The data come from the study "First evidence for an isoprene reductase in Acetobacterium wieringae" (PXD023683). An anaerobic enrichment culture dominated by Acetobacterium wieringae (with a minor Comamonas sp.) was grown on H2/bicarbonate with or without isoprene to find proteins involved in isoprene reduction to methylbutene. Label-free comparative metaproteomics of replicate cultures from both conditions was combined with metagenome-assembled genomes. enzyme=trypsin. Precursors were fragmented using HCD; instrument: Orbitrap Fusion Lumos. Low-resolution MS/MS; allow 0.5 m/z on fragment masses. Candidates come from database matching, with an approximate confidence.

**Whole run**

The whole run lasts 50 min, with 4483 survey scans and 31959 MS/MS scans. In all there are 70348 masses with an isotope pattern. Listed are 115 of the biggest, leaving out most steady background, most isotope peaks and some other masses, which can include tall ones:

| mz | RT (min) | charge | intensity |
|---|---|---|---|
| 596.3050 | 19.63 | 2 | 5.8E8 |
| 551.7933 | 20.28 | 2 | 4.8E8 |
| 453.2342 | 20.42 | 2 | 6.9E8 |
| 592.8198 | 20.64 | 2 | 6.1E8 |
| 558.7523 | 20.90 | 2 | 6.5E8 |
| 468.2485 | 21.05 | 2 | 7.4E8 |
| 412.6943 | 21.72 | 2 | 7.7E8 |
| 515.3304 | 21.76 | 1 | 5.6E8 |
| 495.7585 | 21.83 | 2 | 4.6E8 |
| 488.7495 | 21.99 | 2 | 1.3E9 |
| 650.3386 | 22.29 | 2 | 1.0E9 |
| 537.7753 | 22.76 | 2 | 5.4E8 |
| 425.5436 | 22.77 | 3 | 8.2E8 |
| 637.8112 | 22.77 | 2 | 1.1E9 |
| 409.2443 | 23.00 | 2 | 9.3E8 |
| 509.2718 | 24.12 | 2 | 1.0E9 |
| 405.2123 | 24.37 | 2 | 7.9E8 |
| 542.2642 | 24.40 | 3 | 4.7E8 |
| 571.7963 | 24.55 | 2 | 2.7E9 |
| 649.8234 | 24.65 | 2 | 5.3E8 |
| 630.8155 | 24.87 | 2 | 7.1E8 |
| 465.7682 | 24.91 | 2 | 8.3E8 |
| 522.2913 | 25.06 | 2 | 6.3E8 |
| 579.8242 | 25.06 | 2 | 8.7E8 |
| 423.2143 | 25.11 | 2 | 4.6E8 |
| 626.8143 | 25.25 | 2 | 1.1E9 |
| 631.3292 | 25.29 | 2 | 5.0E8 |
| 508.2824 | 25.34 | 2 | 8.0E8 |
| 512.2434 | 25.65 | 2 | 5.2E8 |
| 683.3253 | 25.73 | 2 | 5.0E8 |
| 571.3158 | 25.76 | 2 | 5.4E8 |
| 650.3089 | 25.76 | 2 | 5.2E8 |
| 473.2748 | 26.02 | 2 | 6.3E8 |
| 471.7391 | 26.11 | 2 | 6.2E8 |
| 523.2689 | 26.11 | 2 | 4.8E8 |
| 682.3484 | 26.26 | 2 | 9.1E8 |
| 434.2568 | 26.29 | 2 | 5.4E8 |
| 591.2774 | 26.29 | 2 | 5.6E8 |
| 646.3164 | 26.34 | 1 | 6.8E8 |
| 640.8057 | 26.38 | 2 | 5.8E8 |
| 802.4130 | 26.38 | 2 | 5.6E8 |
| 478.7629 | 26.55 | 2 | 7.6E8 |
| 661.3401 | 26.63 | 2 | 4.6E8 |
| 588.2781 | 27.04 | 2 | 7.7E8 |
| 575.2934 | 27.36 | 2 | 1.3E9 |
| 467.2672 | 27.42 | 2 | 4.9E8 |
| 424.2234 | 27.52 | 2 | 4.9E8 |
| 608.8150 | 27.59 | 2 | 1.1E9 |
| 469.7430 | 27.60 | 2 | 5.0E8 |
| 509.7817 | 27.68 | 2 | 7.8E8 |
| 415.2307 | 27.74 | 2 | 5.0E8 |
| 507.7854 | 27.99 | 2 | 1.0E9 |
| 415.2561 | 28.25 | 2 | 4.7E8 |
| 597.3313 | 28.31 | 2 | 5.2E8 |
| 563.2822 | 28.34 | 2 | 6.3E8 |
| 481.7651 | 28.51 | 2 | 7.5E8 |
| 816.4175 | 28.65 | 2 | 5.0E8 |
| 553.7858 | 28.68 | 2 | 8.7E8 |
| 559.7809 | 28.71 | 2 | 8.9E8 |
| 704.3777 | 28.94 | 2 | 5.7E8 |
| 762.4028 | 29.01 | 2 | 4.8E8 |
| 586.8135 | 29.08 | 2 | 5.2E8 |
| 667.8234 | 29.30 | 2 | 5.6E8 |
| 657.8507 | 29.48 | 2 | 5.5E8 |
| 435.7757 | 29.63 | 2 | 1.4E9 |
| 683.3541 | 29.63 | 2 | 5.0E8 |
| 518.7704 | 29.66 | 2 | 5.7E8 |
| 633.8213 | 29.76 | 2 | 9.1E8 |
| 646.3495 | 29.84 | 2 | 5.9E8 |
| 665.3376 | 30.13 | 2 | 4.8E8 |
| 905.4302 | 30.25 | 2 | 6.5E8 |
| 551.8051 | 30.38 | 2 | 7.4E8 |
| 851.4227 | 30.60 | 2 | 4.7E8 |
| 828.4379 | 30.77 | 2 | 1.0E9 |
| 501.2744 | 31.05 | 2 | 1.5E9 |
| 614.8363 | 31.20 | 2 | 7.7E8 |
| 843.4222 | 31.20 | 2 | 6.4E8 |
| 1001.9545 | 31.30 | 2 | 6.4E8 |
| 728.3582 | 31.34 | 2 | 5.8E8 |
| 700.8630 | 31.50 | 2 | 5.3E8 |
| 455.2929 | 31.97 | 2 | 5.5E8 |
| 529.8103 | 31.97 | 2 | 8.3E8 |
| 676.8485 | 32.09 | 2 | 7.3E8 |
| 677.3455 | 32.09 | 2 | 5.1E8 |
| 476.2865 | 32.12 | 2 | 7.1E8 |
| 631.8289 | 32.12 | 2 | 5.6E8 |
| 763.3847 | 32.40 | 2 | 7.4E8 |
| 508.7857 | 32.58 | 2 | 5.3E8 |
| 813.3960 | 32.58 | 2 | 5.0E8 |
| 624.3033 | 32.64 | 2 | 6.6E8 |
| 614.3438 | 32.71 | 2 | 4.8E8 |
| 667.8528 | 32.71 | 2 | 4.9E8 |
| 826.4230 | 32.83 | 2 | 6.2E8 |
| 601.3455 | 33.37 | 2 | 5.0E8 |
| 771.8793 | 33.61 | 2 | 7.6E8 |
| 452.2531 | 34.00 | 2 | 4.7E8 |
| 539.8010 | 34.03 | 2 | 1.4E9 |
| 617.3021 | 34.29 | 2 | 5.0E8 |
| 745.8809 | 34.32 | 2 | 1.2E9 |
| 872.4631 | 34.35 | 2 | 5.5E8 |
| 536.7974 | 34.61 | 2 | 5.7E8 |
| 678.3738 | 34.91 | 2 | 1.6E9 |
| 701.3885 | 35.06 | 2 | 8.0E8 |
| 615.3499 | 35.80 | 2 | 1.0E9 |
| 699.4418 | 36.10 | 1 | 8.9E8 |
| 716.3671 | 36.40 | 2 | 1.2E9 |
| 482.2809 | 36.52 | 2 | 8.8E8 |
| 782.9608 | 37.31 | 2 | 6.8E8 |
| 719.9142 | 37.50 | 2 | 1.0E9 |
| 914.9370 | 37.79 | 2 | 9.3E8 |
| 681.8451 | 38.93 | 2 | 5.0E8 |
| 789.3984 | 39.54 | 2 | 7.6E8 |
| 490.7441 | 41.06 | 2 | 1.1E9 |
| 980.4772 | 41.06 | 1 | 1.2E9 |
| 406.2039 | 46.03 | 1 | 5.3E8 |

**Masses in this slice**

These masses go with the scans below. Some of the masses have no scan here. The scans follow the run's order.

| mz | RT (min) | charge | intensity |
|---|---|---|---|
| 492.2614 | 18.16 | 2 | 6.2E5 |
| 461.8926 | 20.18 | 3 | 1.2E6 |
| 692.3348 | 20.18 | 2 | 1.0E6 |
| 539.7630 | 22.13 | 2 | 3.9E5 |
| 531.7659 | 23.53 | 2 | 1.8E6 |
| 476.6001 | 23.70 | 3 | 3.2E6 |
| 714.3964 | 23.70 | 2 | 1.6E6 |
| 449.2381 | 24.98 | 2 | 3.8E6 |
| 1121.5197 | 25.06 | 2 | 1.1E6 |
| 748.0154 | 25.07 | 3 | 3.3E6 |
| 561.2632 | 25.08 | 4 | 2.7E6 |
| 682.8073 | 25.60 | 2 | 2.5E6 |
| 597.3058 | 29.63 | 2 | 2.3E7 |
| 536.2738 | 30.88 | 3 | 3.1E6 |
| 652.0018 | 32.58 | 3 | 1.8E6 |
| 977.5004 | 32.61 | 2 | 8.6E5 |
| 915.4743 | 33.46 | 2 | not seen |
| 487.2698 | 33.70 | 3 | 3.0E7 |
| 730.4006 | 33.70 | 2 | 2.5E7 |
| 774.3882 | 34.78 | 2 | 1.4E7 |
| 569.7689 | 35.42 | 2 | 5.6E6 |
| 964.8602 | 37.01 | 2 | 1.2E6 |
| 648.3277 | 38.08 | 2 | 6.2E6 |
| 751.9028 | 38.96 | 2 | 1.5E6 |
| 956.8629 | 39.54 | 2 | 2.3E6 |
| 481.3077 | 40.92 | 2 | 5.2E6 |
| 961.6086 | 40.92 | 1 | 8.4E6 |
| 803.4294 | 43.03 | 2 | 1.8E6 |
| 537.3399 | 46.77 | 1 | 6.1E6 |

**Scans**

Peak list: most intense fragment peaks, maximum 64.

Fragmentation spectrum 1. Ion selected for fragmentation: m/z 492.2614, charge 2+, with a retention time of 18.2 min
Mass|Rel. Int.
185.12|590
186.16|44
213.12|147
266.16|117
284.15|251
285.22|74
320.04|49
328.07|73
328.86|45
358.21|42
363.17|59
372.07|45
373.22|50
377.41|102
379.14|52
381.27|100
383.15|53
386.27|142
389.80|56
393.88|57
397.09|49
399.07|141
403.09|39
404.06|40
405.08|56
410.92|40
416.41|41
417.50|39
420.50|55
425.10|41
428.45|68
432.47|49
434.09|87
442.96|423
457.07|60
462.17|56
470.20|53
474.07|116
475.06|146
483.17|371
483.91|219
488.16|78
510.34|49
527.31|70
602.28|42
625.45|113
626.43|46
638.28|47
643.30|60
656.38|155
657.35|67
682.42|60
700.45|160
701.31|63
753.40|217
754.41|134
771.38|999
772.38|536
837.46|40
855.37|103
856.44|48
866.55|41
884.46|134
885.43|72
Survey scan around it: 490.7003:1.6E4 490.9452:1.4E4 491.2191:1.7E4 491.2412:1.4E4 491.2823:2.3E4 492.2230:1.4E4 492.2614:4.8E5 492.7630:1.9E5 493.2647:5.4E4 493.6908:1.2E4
Peak assignments: [(185.12, "a2"), (213.12, "b2"), (266.16, "y2-H2O"), (284.15, "y2"), (377.41, "y6-H2O²⁺"), (381.27, "y3-H2O"), (386.27, "y6²⁺"), (399.07, "y3"), (442.96, "y7²⁺"), (483.17, "p-H2O²⁺"), (510.34, "y4-NH3"), (527.31, "y4"), (638.28, "y5-H2O"), (656.38, "y5"), (657.35, "y5 isotope"), (682.42, "b6-H2O"), (700.45, "b6"), (701.31, "b6 isotope"), (753.40, "y6-H2O"), (754.41, "y6-H2O isotope"), (771.38, "y6"), (772.38, "y6 isotope"), (837.46, "b7"), (884.46, "y7"), (885.43, "y7 isotope")]
ID: VIDEKDHK
Match probability: 99%

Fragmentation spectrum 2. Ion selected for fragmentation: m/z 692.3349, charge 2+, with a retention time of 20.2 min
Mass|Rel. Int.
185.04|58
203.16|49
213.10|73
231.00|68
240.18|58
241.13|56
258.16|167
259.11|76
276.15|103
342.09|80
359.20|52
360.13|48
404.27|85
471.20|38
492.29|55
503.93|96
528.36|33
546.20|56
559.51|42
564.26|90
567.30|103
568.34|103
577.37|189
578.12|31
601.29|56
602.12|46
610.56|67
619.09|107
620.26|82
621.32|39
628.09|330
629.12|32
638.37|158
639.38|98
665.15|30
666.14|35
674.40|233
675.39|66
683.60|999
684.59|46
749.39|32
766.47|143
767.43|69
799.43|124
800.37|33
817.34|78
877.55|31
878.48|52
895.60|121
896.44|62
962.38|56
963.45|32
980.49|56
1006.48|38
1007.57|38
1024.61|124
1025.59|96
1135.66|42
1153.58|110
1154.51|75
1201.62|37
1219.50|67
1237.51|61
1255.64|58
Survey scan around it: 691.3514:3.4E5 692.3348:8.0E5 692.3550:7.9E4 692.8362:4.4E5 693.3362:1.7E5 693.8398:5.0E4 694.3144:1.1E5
Peak assignments: [(203.16, "a2"), (213.10, "b2-H2O"), (231.00, "b2"), (258.16, "y2-H2O"), (276.15, "y2"), (342.09, "b3-H2O"), (360.13, "b3"), (404.27, "y3"), (471.20, "b4-H2O"), (503.93, "y8-H2O²⁺"), (567.30, "y4"), (568.34, "y9-H2O²⁺"), (577.37, "y9²⁺"), (628.09, "y10²⁺"), (638.37, "y5"), (683.60, "p-H2O²⁺"), (749.39, "y6-NH3"), (766.47, "y6"), (767.43, "y6 isotope"), (799.43, "b7-H2O"), (817.34, "b7"), (877.55, "y7-H2O"), (878.48, "y7-NH3"), (895.60, "y7"), (896.44, "y7 isotope"), (962.38, "b8-H2O"), (980.49, "b8"), (1006.48, "y8-H2O"), (1024.61, "y8"), (1025.59, "y8 isotope"), (1135.66, "y9-H2O"), (1153.58, "y9"), (1154.51, "y9 isotope"), (1219.50, "b10-H2O"), (1237.51, "b10")]
ID: ETEEEKAYKEK
Match probability: 99%

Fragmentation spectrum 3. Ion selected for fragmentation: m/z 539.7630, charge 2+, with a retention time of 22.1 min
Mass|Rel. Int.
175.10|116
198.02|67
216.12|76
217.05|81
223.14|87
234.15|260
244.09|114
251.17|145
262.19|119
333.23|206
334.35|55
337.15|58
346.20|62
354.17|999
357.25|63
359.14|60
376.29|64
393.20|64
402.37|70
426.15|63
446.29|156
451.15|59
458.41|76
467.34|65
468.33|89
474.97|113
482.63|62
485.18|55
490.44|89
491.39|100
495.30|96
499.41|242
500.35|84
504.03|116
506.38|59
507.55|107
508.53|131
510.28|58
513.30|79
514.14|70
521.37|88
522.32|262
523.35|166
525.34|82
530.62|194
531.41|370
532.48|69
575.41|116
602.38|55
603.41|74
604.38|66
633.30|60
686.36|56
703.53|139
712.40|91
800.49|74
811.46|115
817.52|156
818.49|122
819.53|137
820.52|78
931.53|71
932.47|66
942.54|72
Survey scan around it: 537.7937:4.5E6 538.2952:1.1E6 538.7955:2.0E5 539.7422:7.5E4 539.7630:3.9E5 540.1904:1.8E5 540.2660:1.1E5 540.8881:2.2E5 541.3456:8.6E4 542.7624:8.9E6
Peak assignments: [(216.12, "y2-H2O"), (234.15, "y2 or a2"), (244.09, "b2-H2O"), (262.19, "b2"), (333.23, "y3"), (359.14, "b3-NH3"), (376.29, "b3"), (446.29, "y4"), (575.41, "y5"), (633.30, "b5"), (686.36, "y6-NH3"), (703.53, "y6"), (800.49, "y7-NH3"), (817.52, "y7"), (931.53, "y8"), (932.47, "b8")]
ID: M[Oxidation]NNQEIVSK
Match probability: 99%

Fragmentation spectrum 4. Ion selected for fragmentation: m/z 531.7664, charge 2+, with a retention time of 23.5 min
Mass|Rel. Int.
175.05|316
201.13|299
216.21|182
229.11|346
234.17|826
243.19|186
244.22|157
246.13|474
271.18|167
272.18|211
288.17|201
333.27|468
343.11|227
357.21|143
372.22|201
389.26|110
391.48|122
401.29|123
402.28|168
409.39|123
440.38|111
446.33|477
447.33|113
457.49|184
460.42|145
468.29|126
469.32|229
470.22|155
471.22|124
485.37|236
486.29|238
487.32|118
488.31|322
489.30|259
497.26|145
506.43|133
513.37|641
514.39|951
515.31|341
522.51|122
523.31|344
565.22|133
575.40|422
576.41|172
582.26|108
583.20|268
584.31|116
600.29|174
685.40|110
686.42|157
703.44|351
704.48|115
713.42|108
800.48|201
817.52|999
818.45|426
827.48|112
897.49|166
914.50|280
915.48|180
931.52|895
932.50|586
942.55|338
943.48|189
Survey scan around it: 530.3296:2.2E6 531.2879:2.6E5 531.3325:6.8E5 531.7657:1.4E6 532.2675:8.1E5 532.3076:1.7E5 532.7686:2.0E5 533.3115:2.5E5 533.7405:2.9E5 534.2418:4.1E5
Relative to scan 3, this peptide measures about 15.99 Da lighter. The peaks in common include scan 3's y3, y4, y5, y6, y7 and y8. Moved by the same mass: that scan's b2 to 246.13.
Peak assignments: [(216.21, "y2-H2O"), (229.11, "b2-NH3"), (234.17, "y2"), (246.13, "b2"), (288.17, "y5²⁺"), (333.27, "y3"), (343.11, "b3-NH3"), (409.39, "y7²⁺"), (446.33, "y4"), (447.33, "y4 isotope"), (488.31, "b4"), (575.40, "y5"), (576.41, "y5 isotope"), (600.29, "b5-NH3"), (685.40, "y6-H2O"), (686.42, "y6-NH3"), (703.44, "y6"), (704.48, "y6 isotope"), (713.42, "b6-NH3"), (800.48, "y7-NH3"), (817.52, "y7"), (818.45, "y7 isotope"), (914.50, "y8-NH3"), (915.48, "y8-NH3 isotope"), (931.52, "y8"), (932.50, "y8 isotope")]
ID: MNNQEIVSK
Match probability: 99%

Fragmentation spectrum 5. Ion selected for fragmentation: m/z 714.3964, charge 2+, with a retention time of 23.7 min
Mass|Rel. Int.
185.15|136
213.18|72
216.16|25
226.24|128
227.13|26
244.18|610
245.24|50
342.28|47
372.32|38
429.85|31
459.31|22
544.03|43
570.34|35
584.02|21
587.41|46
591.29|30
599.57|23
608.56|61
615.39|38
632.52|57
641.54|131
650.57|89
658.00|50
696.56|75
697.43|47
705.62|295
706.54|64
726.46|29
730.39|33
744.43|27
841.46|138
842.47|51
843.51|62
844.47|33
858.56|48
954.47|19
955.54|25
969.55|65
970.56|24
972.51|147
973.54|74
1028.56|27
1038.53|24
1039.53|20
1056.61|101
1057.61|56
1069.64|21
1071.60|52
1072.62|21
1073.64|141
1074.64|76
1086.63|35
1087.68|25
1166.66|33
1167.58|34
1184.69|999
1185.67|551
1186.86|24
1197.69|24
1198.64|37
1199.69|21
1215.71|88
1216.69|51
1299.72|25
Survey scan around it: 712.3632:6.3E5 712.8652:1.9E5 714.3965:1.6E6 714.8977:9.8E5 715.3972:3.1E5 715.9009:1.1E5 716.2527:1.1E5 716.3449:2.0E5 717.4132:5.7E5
Peak assignments: [(185.15, "a2"), (213.18, "b2"), (226.24, "y2-H2O"), (244.18, "y2"), (342.28, "b3"), (372.32, "y3"), (429.85, "y7²⁺"), (459.31, "y4"), (544.03, "y9²⁺"), (587.41, "y5"), (608.56, "y10²⁺"), (641.54, "b11²⁺"), (658.00, "y11²⁺"), (705.62, "p-H2O²⁺"), (726.46, "b6"), (841.46, "b7"), (842.47, "b7 isotope"), (858.56, "y7"), (955.54, "y8-H2O"), (969.55, "b8"), (970.56, "b8 isotope"), (1028.56, "a9"), (1038.53, "b9-H2O"), (1056.61, "b9"), (1057.61, "b9 isotope"), (1069.64, "y9-NH3"), (1086.63, "y9"), (1087.68, "y9 isotope"), (1166.66, "b10-H2O"), (1167.58, "b10-NH3"), (1184.69, "b10"), (1185.67, "b10 isotope"), (1197.69, "y10-H2O"), (1198.64, "y10-NH3"), (1199.69, "y10-NH3 isotope"), (1215.71, "y10"), (1216.69, "y10 isotope")]
ID: LVELDRDQSKPK
Match probability: 99%

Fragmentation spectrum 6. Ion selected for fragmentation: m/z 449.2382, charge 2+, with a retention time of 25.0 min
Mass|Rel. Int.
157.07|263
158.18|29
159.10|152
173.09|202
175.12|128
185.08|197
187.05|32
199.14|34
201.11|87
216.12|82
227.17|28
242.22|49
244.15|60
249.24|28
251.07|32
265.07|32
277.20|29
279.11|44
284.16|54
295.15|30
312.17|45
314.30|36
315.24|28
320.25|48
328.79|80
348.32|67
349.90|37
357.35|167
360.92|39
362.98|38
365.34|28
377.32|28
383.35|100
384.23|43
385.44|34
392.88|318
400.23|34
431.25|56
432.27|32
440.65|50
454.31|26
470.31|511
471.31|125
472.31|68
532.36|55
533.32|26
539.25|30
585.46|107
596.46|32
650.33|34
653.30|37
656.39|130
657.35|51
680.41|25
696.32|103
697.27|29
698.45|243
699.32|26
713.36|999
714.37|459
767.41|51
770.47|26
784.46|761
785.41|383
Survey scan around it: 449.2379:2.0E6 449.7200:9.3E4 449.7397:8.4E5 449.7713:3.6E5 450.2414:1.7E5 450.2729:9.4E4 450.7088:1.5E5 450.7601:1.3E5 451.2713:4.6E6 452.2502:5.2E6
Peak assignments: [(157.07, "y1-H2O or a2"), (159.10, "Imm-W"), (175.12, "y1"), (185.08, "b2"), (242.22, "b3"), (312.17, "y2"), (357.35, "y6²⁺"), (365.34, "y3-H2O"), (383.35, "y3"), (392.88, "y7²⁺"), (470.31, "y4"), (471.31, "y4 isotope"), (656.39, "y5"), (657.35, "y5 isotope"), (696.32, "y6-NH3"), (697.27, "y6-NH3 isotope"), (713.36, "y6"), (714.37, "y6 isotope"), (767.41, "y7-NH3"), (784.46, "y7"), (785.41, "y7 isotope")]
ID: IAGWSAHR
Match probability: 99%

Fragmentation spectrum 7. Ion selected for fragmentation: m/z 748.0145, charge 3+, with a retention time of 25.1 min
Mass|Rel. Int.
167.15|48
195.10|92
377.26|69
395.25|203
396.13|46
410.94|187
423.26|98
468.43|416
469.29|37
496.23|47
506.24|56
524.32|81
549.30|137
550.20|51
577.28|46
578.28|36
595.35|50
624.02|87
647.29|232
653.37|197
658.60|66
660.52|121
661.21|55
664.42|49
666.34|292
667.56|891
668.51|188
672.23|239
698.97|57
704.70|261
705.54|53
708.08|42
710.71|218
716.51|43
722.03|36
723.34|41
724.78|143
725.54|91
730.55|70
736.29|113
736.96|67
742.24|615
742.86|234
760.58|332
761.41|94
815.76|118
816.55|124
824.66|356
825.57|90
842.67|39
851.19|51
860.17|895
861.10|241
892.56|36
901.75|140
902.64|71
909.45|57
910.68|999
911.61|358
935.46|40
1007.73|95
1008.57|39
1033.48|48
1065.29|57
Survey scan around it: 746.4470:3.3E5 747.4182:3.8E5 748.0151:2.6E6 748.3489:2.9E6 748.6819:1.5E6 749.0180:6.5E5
Peak assignments: [(395.25, "a4"), (410.94, "y7²⁺"), (423.26, "b4"), (468.43, "y8²⁺"), (496.23, "a5"), (506.24, "b5-H2O"), (524.32, "b5"), (549.30, "y5"), (550.20, "y5 isotope"), (577.28, "b6-H2O"), (595.35, "b6"), (624.02, "y11²⁺"), (647.29, "y6-NH3 or y18-H2O³⁺"), (653.37, "y18³⁺"), (664.42, "y6"), (667.56, "y12²⁺"), (672.23, "y19³⁺"), (710.71, "y20³⁺"), (723.34, "b7"), (724.78, "y13²⁺"), (742.24, "p-H2O³⁺"), (760.58, "y14²⁺"), (824.66, "y15²⁺"), (860.17, "y16²⁺"), (909.45, "b9"), (910.68, "y17²⁺"), (935.46, "y8"), (1007.73, "y19²⁺"), (1033.48, "y9-NH3")]
ID: IDGHTAQADSPVDDRDLSSSR
Match probability: 99%

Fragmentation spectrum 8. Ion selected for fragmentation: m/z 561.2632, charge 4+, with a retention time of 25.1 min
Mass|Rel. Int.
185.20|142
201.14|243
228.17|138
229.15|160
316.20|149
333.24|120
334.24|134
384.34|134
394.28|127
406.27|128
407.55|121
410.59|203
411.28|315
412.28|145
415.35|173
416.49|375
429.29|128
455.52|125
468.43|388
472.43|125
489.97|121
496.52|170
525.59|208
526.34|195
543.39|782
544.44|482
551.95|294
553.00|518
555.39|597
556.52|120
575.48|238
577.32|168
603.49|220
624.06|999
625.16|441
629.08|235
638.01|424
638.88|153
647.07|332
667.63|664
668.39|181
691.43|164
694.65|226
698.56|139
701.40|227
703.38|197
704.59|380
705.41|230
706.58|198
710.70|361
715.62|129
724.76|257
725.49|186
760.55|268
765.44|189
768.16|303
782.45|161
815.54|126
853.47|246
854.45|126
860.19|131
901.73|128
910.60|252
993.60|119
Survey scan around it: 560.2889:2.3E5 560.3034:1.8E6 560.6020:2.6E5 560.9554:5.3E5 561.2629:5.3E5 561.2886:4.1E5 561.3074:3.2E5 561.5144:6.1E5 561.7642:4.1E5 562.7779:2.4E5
Same neutral mass as scan 7, in a different charge state and at about the same time. Shared peaks include that scan's y8²⁺, y11²⁺, y12²⁺, y13²⁺, y14²⁺, y16²⁺, y17²⁺ and y20³⁺.
Peak assignments: [(201.14, "a2"), (229.15, "b2"), (416.49, "y11³⁺"), (468.43, "y8²⁺"), (575.48, "y10²⁺"), (577.32, "b6-H2O"), (624.06, "y11²⁺"), (667.63, "y12²⁺"), (710.70, "y20³⁺"), (724.76, "y13²⁺"), (760.55, "y14²⁺"), (860.19, "y16²⁺"), (910.60, "y17²⁺")]
ID: IDGHTAQADSPVDDRDLSSSR
Match probability: 99%

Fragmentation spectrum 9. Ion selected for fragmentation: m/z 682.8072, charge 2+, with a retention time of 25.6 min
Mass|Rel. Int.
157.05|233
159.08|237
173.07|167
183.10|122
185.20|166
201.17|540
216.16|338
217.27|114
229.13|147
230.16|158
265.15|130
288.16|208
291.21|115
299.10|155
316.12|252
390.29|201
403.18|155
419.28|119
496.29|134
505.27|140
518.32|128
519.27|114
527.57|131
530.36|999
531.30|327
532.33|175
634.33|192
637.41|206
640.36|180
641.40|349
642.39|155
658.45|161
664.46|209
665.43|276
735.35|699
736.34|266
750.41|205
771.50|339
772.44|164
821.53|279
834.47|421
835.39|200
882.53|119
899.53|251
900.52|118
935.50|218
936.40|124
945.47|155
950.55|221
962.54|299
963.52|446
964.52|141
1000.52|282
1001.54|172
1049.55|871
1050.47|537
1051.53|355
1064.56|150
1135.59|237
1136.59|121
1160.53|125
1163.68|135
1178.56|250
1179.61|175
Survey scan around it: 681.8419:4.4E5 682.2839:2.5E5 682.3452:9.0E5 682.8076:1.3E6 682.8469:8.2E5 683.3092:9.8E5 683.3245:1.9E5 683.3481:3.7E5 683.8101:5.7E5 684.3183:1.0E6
Peak assignments: [(288.16, "a2"), (316.12, "b2"), (390.29, "y3"), (403.18, "b3"), (505.27, "y4"), (634.33, "y5"), (735.35, "y6"), (736.34, "y6 isotope"), (834.47, "y7"), (835.39, "y7 isotope"), (945.47, "y8-NH3"), (962.54, "y8"), (1049.55, "y9"), (1050.47, "y9 isotope"), (1160.53, "y10-H2O"), (1178.56, "y10"), (1179.61, "y10 isotope")]
ID: WESQVTEDTNR
Match probability: 99%

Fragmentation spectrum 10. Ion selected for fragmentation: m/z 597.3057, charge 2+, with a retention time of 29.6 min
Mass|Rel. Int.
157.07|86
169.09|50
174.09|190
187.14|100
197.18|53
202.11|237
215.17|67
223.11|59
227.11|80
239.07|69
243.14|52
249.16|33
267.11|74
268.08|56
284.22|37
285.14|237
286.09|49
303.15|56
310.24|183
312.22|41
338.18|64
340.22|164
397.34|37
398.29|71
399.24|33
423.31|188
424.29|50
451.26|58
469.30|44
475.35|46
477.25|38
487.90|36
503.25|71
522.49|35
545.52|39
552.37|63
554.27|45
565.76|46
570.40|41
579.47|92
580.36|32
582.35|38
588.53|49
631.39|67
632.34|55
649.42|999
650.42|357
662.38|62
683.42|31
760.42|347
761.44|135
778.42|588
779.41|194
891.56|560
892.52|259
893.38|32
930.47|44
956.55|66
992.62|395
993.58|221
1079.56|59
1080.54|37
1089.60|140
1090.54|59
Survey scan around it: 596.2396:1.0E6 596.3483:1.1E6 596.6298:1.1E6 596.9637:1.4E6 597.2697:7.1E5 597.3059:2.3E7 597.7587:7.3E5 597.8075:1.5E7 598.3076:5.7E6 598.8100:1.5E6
Peak assignments: [(174.09, "a2"), (202.11, "b2"), (285.14, "b3-H2O"), (303.15, "b3"), (310.24, "y2"), (398.29, "b4-H2O"), (423.31, "y3"), (424.29, "y3 isotope"), (552.37, "y4"), (631.39, "y5-H2O"), (649.42, "y5"), (650.42, "y5 isotope"), (760.42, "y6-H2O"), (778.42, "y6"), (779.41, "y6 isotope"), (891.56, "y7"), (892.52, "y7 isotope"), (992.62, "y8"), (993.58, "y8 isotope"), (1079.56, "y9"), (1080.54, "y9 isotope")]
ID: NSTIEPELYK
Match probability: 99%

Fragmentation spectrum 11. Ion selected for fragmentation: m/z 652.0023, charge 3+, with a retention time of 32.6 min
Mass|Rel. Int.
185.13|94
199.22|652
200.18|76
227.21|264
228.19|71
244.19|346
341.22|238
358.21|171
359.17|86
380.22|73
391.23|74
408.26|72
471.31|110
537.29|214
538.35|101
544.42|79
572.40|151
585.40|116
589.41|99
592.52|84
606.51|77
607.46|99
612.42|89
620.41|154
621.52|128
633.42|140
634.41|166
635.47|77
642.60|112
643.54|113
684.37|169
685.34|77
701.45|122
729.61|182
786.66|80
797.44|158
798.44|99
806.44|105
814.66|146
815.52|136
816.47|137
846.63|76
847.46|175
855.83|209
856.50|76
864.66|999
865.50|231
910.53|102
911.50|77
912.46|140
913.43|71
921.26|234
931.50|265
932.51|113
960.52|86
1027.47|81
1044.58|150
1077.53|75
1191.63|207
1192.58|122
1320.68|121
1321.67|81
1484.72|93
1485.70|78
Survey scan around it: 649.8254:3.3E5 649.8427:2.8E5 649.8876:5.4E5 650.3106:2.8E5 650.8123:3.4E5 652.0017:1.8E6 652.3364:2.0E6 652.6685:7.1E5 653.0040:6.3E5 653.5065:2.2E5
Peak assignments: [(199.22, "a2"), (227.21, "b2"), (244.19, "y2"), (341.22, "y3-NH3"), (358.21, "y3"), (471.31, "y4"), (572.40, "y5"), (634.41, "b6"), (635.47, "b6 isotope"), (684.37, "y6-NH3"), (685.34, "y6-NH3 isotope"), (701.45, "y6"), (729.61, "y12²⁺"), (786.66, "y13²⁺"), (816.47, "y7"), (864.66, "y15²⁺"), (910.53, "b8"), (921.26, "y16²⁺"), (931.50, "y8"), (932.51, "y8 isotope"), (1044.58, "y9"), (1191.63, "y10"), (1192.58, "y10 isotope"), (1320.68, "y11"), (1321.67, "y11 isotope")]
ID: IIVGNHEFIDDETLNPK
Match probability: 99%

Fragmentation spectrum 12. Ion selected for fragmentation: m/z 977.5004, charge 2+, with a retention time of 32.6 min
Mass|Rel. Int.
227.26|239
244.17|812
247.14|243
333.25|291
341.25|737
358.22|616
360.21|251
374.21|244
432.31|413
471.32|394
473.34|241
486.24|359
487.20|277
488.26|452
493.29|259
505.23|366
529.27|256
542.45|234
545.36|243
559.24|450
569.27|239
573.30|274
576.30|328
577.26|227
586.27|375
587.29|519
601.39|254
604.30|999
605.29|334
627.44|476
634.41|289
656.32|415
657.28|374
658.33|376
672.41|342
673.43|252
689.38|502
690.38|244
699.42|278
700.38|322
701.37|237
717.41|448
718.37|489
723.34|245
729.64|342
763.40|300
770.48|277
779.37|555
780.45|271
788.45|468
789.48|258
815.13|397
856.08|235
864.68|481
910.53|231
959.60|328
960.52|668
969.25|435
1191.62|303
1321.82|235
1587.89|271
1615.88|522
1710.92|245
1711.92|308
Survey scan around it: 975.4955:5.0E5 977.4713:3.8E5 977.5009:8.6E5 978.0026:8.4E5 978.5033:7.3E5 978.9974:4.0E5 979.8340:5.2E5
The same neutral mass as scan 11, at another charge and at about the same time. The peaks in common include scan 11's b6, b8, y2, y3, y4, y10, y12²⁺ and y15²⁺.
Peak assignments: [(227.26, "b2"), (244.17, "y2"), (358.22, "y3"), (471.32, "y4"), (627.44, "b11²⁺"), (634.41, "b6"), (729.64, "y12²⁺"), (763.40, "b7"), (815.13, "y14²⁺"), (864.68, "y15²⁺"), (910.53, "b8"), (1191.62, "y10"), (1710.92, "b15"), (1711.92, "b15 isotope")]
ID: IIVGNHEFIDDETLNPK
Match probability: 99%

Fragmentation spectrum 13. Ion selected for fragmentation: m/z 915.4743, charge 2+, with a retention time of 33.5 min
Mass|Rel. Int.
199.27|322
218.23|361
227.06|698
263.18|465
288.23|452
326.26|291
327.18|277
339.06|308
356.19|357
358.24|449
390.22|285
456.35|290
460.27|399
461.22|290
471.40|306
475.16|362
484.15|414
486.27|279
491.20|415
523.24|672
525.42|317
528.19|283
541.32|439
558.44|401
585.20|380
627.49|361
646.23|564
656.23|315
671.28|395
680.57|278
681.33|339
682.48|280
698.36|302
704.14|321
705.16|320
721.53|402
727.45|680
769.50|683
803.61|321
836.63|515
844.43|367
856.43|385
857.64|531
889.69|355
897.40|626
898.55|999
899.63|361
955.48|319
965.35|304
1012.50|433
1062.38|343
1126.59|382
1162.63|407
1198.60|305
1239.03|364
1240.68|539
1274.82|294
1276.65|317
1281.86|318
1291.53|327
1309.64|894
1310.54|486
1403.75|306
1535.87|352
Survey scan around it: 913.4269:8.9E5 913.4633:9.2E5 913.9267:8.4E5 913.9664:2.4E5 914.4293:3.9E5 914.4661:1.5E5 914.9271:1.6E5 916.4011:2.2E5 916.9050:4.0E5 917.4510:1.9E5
Peak assignments: none made
ID: unidentified

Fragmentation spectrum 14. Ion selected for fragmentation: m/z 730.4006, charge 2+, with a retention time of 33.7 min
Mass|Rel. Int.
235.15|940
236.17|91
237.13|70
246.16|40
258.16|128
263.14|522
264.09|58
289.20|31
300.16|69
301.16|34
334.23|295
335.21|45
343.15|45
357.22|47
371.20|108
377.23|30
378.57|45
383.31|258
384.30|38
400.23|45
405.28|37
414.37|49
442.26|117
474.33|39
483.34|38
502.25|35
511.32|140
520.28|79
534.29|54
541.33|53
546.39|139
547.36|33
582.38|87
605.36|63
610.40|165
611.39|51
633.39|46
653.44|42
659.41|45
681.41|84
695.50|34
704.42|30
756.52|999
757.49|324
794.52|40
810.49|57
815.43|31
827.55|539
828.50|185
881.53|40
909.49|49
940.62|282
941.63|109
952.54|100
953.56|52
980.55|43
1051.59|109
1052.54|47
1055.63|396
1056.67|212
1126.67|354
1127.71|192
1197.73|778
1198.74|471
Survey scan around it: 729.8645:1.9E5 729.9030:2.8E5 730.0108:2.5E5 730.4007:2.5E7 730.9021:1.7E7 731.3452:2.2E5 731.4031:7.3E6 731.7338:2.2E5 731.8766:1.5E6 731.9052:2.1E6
Peak assignments: [(235.15, "a2"), (263.14, "b2"), (334.23, "b3"), (377.23, "a4"), (383.31, "y3"), (384.30, "y3 isotope"), (405.28, "b4"), (414.37, "y7²⁺"), (502.25, "b5-H2O"), (520.28, "b5"), (546.39, "y4"), (547.36, "y4 isotope"), (605.36, "a6"), (633.39, "b6"), (659.41, "y5"), (704.42, "b7"), (756.52, "y6"), (757.49, "y6 isotope"), (810.49, "y7-NH3"), (827.55, "y7"), (828.50, "y7 isotope"), (940.62, "y8"), (941.63, "y8 isotope"), (1055.63, "y9"), (1056.67, "y9 isotope"), (1126.67, "y10"), (1127.71, "y10 isotope"), (1197.73, "y11"), (1198.74, "y11 isotope")]
ID: YVAADLAPLYHVK
Match probability: 99%

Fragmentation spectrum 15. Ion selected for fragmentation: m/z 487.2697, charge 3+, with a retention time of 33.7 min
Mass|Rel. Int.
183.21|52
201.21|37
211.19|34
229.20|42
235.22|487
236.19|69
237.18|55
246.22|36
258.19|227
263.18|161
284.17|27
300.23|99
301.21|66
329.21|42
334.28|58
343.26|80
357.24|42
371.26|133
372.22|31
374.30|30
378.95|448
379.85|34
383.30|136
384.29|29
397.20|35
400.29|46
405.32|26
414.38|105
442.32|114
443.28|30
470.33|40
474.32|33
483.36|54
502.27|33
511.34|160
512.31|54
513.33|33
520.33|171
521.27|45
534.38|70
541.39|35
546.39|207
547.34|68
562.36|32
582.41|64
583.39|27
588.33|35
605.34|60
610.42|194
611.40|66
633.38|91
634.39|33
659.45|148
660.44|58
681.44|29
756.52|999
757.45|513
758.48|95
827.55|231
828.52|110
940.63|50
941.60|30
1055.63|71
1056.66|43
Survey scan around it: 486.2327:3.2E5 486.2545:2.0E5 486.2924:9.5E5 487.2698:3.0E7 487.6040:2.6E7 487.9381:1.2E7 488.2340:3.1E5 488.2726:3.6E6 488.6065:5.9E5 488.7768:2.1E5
The same neutral mass as scan 14, at another charge and at about the same time. Recurring here: that scan's y3, y4, y5, y6, y7, y7²⁺, y8 and y9.
Peak assignments: [(229.20, "y2-NH3"), (235.22, "a2"), (246.22, "y2"), (263.18, "b2"), (334.28, "b3"), (378.95, "y6²⁺"), (383.30, "y3"), (384.29, "y3 isotope"), (414.38, "y7²⁺"), (502.27, "b5-H2O"), (520.33, "b5"), (521.27, "b5 isotope"), (546.39, "y4"), (547.34, "y4 isotope"), (633.38, "b6"), (634.39, "b6 isotope"), (659.45, "y5"), (660.44, "y5 isotope"), (756.52, "y6"), (757.45, "y6 isotope"), (827.55, "y7"), (828.52, "y7 isotope"), (940.63, "y8"), (941.60, "y8 isotope"), (1055.63, "y9"), (1056.66, "y9 isotope")]
ID: YVAADLAPLYHVK
Match probability: 99%

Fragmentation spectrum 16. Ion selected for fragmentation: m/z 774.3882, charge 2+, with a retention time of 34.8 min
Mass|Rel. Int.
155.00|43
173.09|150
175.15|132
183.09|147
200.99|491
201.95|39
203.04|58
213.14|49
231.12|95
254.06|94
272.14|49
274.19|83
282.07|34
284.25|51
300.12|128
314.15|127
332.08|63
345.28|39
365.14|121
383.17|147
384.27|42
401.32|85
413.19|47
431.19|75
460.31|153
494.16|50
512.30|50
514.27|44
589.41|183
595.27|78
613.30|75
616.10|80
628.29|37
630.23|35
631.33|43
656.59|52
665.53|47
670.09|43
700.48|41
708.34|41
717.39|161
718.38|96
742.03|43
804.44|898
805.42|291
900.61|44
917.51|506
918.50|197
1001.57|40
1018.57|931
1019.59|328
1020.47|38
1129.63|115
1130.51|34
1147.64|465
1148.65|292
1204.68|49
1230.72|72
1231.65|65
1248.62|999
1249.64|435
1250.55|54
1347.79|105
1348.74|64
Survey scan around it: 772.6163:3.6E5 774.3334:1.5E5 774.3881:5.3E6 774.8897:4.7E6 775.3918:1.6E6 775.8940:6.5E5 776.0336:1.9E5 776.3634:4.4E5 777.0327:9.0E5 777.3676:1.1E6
Peak assignments: [(173.09, "a2"), (175.15, "y1"), (183.09, "b2-H2O"), (200.99, "b2"), (272.14, "a3"), (274.19, "y2"), (282.07, "b3-H2O"), (300.12, "b3"), (383.17, "b4-H2O"), (384.27, "b4-H2O isotope"), (401.32, "b4"), (460.31, "y3"), (512.30, "b5-H2O"), (589.41, "y4"), (613.30, "b6-H2O"), (631.33, "b6"), (717.39, "y5"), (718.38, "y5 isotope"), (804.44, "y6"), (805.42, "y6 isotope"), (917.51, "y7"), (918.50, "y7 isotope"), (1001.57, "y8-NH3"), (1018.57, "y8"), (1019.59, "y8 isotope"), (1129.63, "y9-H2O"), (1147.64, "y9"), (1148.65, "y9 isotope"), (1230.72, "y10-H2O"), (1248.62, "y10"), (1249.64, "y10 isotope"), (1347.79, "y11"), (1348.74, "y11 isotope")]
ID: EAVTETLSQEWVR
Match probability: 99%

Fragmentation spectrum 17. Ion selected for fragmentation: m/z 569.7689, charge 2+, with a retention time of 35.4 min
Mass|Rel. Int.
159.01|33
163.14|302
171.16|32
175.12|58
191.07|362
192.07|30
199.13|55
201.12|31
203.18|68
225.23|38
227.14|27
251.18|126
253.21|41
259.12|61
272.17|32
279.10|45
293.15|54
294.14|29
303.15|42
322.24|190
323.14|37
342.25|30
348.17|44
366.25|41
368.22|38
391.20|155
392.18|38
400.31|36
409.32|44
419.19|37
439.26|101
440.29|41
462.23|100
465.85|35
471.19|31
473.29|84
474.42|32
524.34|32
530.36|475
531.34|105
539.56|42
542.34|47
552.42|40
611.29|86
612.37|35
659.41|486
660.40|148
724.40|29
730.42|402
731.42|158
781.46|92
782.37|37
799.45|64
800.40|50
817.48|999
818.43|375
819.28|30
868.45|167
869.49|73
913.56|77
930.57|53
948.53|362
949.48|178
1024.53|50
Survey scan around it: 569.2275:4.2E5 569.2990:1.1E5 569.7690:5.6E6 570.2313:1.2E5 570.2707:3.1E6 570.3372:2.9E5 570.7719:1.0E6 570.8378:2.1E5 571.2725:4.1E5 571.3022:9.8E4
Peak assignments: [(163.14, "a1"), (175.12, "y1"), (191.07, "b1"), (303.15, "y2"), (322.24, "b2"), (391.20, "b3-H2O"), (462.23, "b4-H2O"), (473.29, "y4"), (474.42, "y4 isotope"), (530.36, "y5"), (531.34, "y5 isotope"), (659.41, "y6"), (660.40, "y6 isotope"), (730.42, "y7"), (731.42, "y7 isotope"), (799.45, "y8-H2O"), (817.48, "y8"), (818.43, "y8 isotope"), (930.57, "y9-H2O"), (948.53, "y9"), (949.48, "y9 isotope")]
ID: [Carbamyl]-FMSAEGGLQR
Match probability: 75%

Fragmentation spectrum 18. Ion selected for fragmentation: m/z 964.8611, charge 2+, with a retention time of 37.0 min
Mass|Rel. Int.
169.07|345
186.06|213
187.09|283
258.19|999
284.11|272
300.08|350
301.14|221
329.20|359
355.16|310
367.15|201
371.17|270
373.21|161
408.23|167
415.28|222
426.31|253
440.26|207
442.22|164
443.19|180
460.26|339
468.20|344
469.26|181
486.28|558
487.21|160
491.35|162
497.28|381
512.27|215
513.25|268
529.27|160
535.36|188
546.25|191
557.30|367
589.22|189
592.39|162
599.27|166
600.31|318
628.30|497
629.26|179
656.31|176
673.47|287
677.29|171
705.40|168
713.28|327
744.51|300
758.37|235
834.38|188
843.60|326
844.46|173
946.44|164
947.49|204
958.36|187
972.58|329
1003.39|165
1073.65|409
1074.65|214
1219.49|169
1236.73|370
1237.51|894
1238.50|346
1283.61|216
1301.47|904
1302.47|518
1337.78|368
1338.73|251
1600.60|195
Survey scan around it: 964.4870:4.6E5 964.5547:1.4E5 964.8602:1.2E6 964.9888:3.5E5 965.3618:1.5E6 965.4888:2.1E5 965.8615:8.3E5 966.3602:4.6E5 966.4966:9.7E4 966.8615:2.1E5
Peak assignments: [(169.07, "b2-H2O"), (187.09, "b2"), (258.19, "b3"), (329.20, "b4"), (408.23, "b5-H2O"), (426.31, "b5"), (468.20, "y5"), (497.28, "b6"), (599.27, "y6"), (600.31, "a7"), (628.30, "b7"), (629.26, "b7 isotope"), (656.31, "y7"), (713.28, "y8"), (958.36, "y11"), (1301.47, "y14"), (1302.47, "y14 isotope"), (1600.60, "y17")]
ID: ADAAPAMPDMGGMGGMGGM[Oxidation]GM
Match probability: 85%
Next best: ADAAPAMPDMGGMGGM[Oxidation]GGMGM, probability 10%
Localization is not certain.

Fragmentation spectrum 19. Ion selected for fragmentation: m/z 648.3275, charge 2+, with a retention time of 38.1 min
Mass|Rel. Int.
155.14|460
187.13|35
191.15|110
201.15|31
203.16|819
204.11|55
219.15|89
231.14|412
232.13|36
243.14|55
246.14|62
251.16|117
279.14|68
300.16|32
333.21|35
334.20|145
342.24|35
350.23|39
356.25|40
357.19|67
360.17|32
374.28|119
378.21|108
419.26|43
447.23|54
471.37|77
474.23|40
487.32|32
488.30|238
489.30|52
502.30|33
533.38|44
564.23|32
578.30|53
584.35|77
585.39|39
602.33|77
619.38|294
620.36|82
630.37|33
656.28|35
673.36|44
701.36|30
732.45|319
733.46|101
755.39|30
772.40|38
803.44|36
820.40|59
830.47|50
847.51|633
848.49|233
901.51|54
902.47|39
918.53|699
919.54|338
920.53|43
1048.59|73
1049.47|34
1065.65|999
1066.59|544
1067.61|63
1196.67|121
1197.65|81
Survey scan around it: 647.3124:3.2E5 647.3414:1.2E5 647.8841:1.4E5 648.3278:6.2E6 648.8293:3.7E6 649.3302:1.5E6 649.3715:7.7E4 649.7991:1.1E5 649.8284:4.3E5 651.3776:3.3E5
Peak assignments: [(203.16, "a2"), (231.14, "b2"), (246.14, "y2"), (350.23, "a3"), (356.25, "y3-H2O"), (357.19, "y3-NH3"), (360.17, "b3-H2O"), (374.28, "y3"), (378.21, "b3"), (471.37, "y4-NH3"), (488.30, "y4"), (489.30, "y4 isotope"), (533.38, "y9²⁺"), (564.23, "b5"), (602.33, "y5-NH3"), (619.38, "y5"), (620.36, "y5 isotope"), (732.45, "y6"), (733.46, "y6 isotope"), (830.47, "y7-NH3"), (847.51, "y7"), (848.49, "y7 isotope"), (901.51, "y8-NH3"), (902.47, "y8-NH3 isotope"), (918.53, "y8"), (919.54, "y8 isotope"), (1048.59, "y9-NH3"), (1049.47, "y9-NH3 isotope"), (1065.65, "y9"), (1066.59, "y9 isotope"), (1196.67, "y10"), (1197.65, "y10 isotope")]
ID: VMFADLMNQVK
Match probability: 99%

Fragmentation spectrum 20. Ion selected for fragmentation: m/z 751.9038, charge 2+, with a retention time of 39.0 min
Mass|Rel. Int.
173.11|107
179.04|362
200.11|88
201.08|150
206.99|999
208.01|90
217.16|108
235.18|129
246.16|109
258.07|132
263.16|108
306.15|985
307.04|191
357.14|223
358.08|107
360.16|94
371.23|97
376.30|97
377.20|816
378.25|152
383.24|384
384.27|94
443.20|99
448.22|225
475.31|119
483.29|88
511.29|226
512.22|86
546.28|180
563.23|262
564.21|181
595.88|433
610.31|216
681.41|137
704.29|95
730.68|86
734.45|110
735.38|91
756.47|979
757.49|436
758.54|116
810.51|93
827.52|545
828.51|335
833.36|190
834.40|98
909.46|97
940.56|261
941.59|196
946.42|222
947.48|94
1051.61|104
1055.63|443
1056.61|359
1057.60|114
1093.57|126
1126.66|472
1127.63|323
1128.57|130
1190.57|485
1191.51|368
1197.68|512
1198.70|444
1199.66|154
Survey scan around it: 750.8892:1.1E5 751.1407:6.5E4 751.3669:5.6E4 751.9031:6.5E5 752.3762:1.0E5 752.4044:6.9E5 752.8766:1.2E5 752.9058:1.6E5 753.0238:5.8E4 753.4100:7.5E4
Against scan 15, the neutral mass is about 43.01 Da heavier. The peaks in common include scan 15's y2, y3, y4, y6, y7, y8 and y9. Shifted by that mass: scan 15's b2 to 306.15, b3 to 377.20, b5 to 563.23.
Peak assignments: [(179.04, "a1"), (206.99, "b1"), (246.16, "y2"), (306.15, "b2"), (377.20, "b3"), (378.25, "b3 isotope"), (383.24, "y3"), (384.27, "y3 isotope"), (448.22, "b4"), (546.28, "y4"), (563.23, "b5"), (756.47, "y6"), (757.49, "y6 isotope"), (827.52, "y7"), (828.51, "y7 isotope"), (940.56, "y8"), (941.59, "y8 isotope"), (1055.63, "y9"), (1056.61, "y9 isotope"), (1126.66, "y10"), (1127.63, "y10 isotope"), (1197.68, "y11"), (1198.70, "y11 isotope")]
ID: [Carbamyl]-YVAADLAPLYHVK
Match probability: 90%

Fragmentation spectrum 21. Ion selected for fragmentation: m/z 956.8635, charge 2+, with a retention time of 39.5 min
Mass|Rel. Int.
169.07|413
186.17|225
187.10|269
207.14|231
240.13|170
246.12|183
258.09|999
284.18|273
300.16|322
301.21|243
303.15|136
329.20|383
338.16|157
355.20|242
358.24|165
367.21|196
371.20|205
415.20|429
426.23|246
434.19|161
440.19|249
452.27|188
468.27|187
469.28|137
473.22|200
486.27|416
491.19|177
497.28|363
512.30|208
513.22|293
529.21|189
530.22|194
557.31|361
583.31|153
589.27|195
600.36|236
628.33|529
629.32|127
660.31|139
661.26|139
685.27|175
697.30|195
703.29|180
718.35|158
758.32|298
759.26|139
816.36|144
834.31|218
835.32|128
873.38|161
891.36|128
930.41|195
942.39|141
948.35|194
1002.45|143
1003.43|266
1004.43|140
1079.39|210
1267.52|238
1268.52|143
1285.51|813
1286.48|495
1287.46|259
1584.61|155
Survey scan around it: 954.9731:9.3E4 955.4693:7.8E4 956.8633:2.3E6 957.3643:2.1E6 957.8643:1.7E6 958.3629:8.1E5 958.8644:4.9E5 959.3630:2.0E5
Relative to scan 18, this peptide measures about 16.00 Da lighter. Recurring here: scan 18's b2, b3, b4, b5, b6 and b7. Shifted by that mass: scan 18's y5 to 452.27, y6 to 583.31, y8 to 697.30, y11 to 942.39, y14 to 1285.51.
Peak assignments: [(169.07, "b2-H2O"), (187.10, "b2"), (207.14, "y2"), (240.13, "b3-H2O"), (258.09, "b3"), (329.20, "b4"), (338.16, "y3"), (426.23, "b5"), (434.19, "y5-H2O"), (452.27, "y5"), (497.28, "b6"), (583.31, "y6"), (600.36, "a7"), (628.33, "b7"), (629.32, "b7 isotope"), (697.30, "y8"), (942.39, "y11"), (1267.52, "y14-H2O"), (1268.52, "y14-H2O isotope"), (1285.51, "y14"), (1286.48, "y14 isotope"), (1584.61, "y17")]
ID: ADAAPAMPDMGGMGGMGGMGM
Match probability: 99%

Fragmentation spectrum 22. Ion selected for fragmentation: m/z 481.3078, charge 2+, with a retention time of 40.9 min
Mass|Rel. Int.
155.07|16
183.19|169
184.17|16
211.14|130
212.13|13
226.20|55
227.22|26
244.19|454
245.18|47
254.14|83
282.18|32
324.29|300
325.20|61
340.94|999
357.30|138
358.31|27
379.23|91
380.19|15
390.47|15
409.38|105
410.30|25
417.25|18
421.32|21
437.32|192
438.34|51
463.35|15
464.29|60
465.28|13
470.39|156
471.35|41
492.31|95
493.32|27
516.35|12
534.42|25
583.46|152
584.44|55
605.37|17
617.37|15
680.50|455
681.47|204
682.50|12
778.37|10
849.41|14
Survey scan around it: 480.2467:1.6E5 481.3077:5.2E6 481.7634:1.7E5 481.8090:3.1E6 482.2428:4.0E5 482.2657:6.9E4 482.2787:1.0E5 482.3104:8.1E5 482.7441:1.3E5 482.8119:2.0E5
Peak assignments: [(155.07, "a2"), (183.19, "b2"), (226.20, "y2-H2O"), (244.19, "y2"), (254.14, "a3"), (282.18, "b3"), (340.94, "y6²⁺"), (357.30, "y3"), (358.31, "y3 isotope"), (379.23, "b4"), (380.19, "b4 isotope"), (464.29, "a5"), (470.39, "y4"), (471.35, "y4 isotope"), (492.31, "b5"), (493.32, "b5 isotope"), (583.46, "y5"), (584.44, "y5 isotope"), (605.37, "b6"), (680.50, "y6"), (681.47, "y6 isotope")]
ID: [Gln->pyro-Glu]-QAVPLLIPK
Match probability: 99%

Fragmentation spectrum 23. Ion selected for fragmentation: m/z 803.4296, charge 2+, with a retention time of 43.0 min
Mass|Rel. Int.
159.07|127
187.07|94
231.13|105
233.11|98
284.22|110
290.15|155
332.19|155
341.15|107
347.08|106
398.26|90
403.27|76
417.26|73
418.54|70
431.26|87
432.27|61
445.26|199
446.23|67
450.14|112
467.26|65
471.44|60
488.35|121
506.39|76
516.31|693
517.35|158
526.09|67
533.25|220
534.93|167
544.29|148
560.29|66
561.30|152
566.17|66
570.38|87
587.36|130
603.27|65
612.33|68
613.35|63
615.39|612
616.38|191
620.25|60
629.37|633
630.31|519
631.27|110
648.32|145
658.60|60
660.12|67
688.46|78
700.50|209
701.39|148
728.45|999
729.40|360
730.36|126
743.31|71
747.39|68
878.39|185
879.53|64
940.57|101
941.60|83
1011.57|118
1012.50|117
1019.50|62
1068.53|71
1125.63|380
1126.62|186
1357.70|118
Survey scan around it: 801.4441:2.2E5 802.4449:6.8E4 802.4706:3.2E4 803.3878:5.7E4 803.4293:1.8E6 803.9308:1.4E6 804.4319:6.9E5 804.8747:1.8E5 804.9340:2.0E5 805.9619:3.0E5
Peak assignments: [(231.13, "y2"), (403.27, "a4"), (431.26, "b4"), (516.31, "a5"), (544.29, "b5"), (587.36, "a6"), (615.39, "b6"), (616.38, "b6 isotope"), (648.32, "y7-H2O"), (700.50, "a7"), (728.45, "b7"), (729.40, "b7 isotope"), (878.39, "y9"), (879.53, "y9 isotope"), (940.57, "b9"), (1011.57, "b10"), (1068.53, "b11"), (1125.63, "b12"), (1126.62, "b12 isotope"), (1357.70, "b14-H2O")]
ID: VPAYLAIPDAGGYSVL
Match probability: 99%

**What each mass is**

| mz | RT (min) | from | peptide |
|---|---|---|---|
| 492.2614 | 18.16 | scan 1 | VIDEKDHK |
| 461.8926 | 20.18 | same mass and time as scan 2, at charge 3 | ETEEEKAYKEK |
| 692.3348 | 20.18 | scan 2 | ETEEEKAYKEK |
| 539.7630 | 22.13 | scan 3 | M[Oxidation]NNQEIVSK |
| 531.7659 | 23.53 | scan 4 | MNNQEIVSK |
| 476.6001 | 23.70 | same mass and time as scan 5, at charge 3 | LVELDRDQSKPK |
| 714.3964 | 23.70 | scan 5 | LVELDRDQSKPK |
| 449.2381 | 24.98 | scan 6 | IAGWSAHR |
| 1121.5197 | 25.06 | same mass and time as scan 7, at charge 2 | IDGHTAQADSPVDDRDLSSSR |
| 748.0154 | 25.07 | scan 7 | IDGHTAQADSPVDDRDLSSSR |
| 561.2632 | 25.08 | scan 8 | IDGHTAQADSPVDDRDLSSSR |
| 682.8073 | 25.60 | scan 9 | WESQVTEDTNR |
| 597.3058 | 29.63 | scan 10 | NSTIEPELYK |
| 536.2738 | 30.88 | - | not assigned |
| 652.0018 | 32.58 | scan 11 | IIVGNHEFIDDETLNPK |
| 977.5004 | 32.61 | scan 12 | IIVGNHEFIDDETLNPK |
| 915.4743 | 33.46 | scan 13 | not assigned |
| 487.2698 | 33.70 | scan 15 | YVAADLAPLYHVK |
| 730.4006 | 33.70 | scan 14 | YVAADLAPLYHVK |
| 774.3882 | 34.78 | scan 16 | EAVTETLSQEWVR |
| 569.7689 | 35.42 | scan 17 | [Carbamyl]-FMSAEGGLQR (uncertain) |
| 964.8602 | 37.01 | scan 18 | ADAAPAMPDMGGMGGMGGM[Oxidation]GM (site uncertain) |
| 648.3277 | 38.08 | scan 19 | VMFADLMNQVK |
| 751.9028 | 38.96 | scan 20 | [Carbamyl]-YVAADLAPLYHVK |
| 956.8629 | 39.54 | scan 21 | ADAAPAMPDMGGMGGMGGMGM |
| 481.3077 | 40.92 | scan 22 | [Gln->pyro-Glu]-QAVPLLIPK |
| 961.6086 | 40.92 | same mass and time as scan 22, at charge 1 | [Gln->pyro-Glu]-QAVPLLIPK |
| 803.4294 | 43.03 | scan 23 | VPAYLAIPDAGGYSVL |
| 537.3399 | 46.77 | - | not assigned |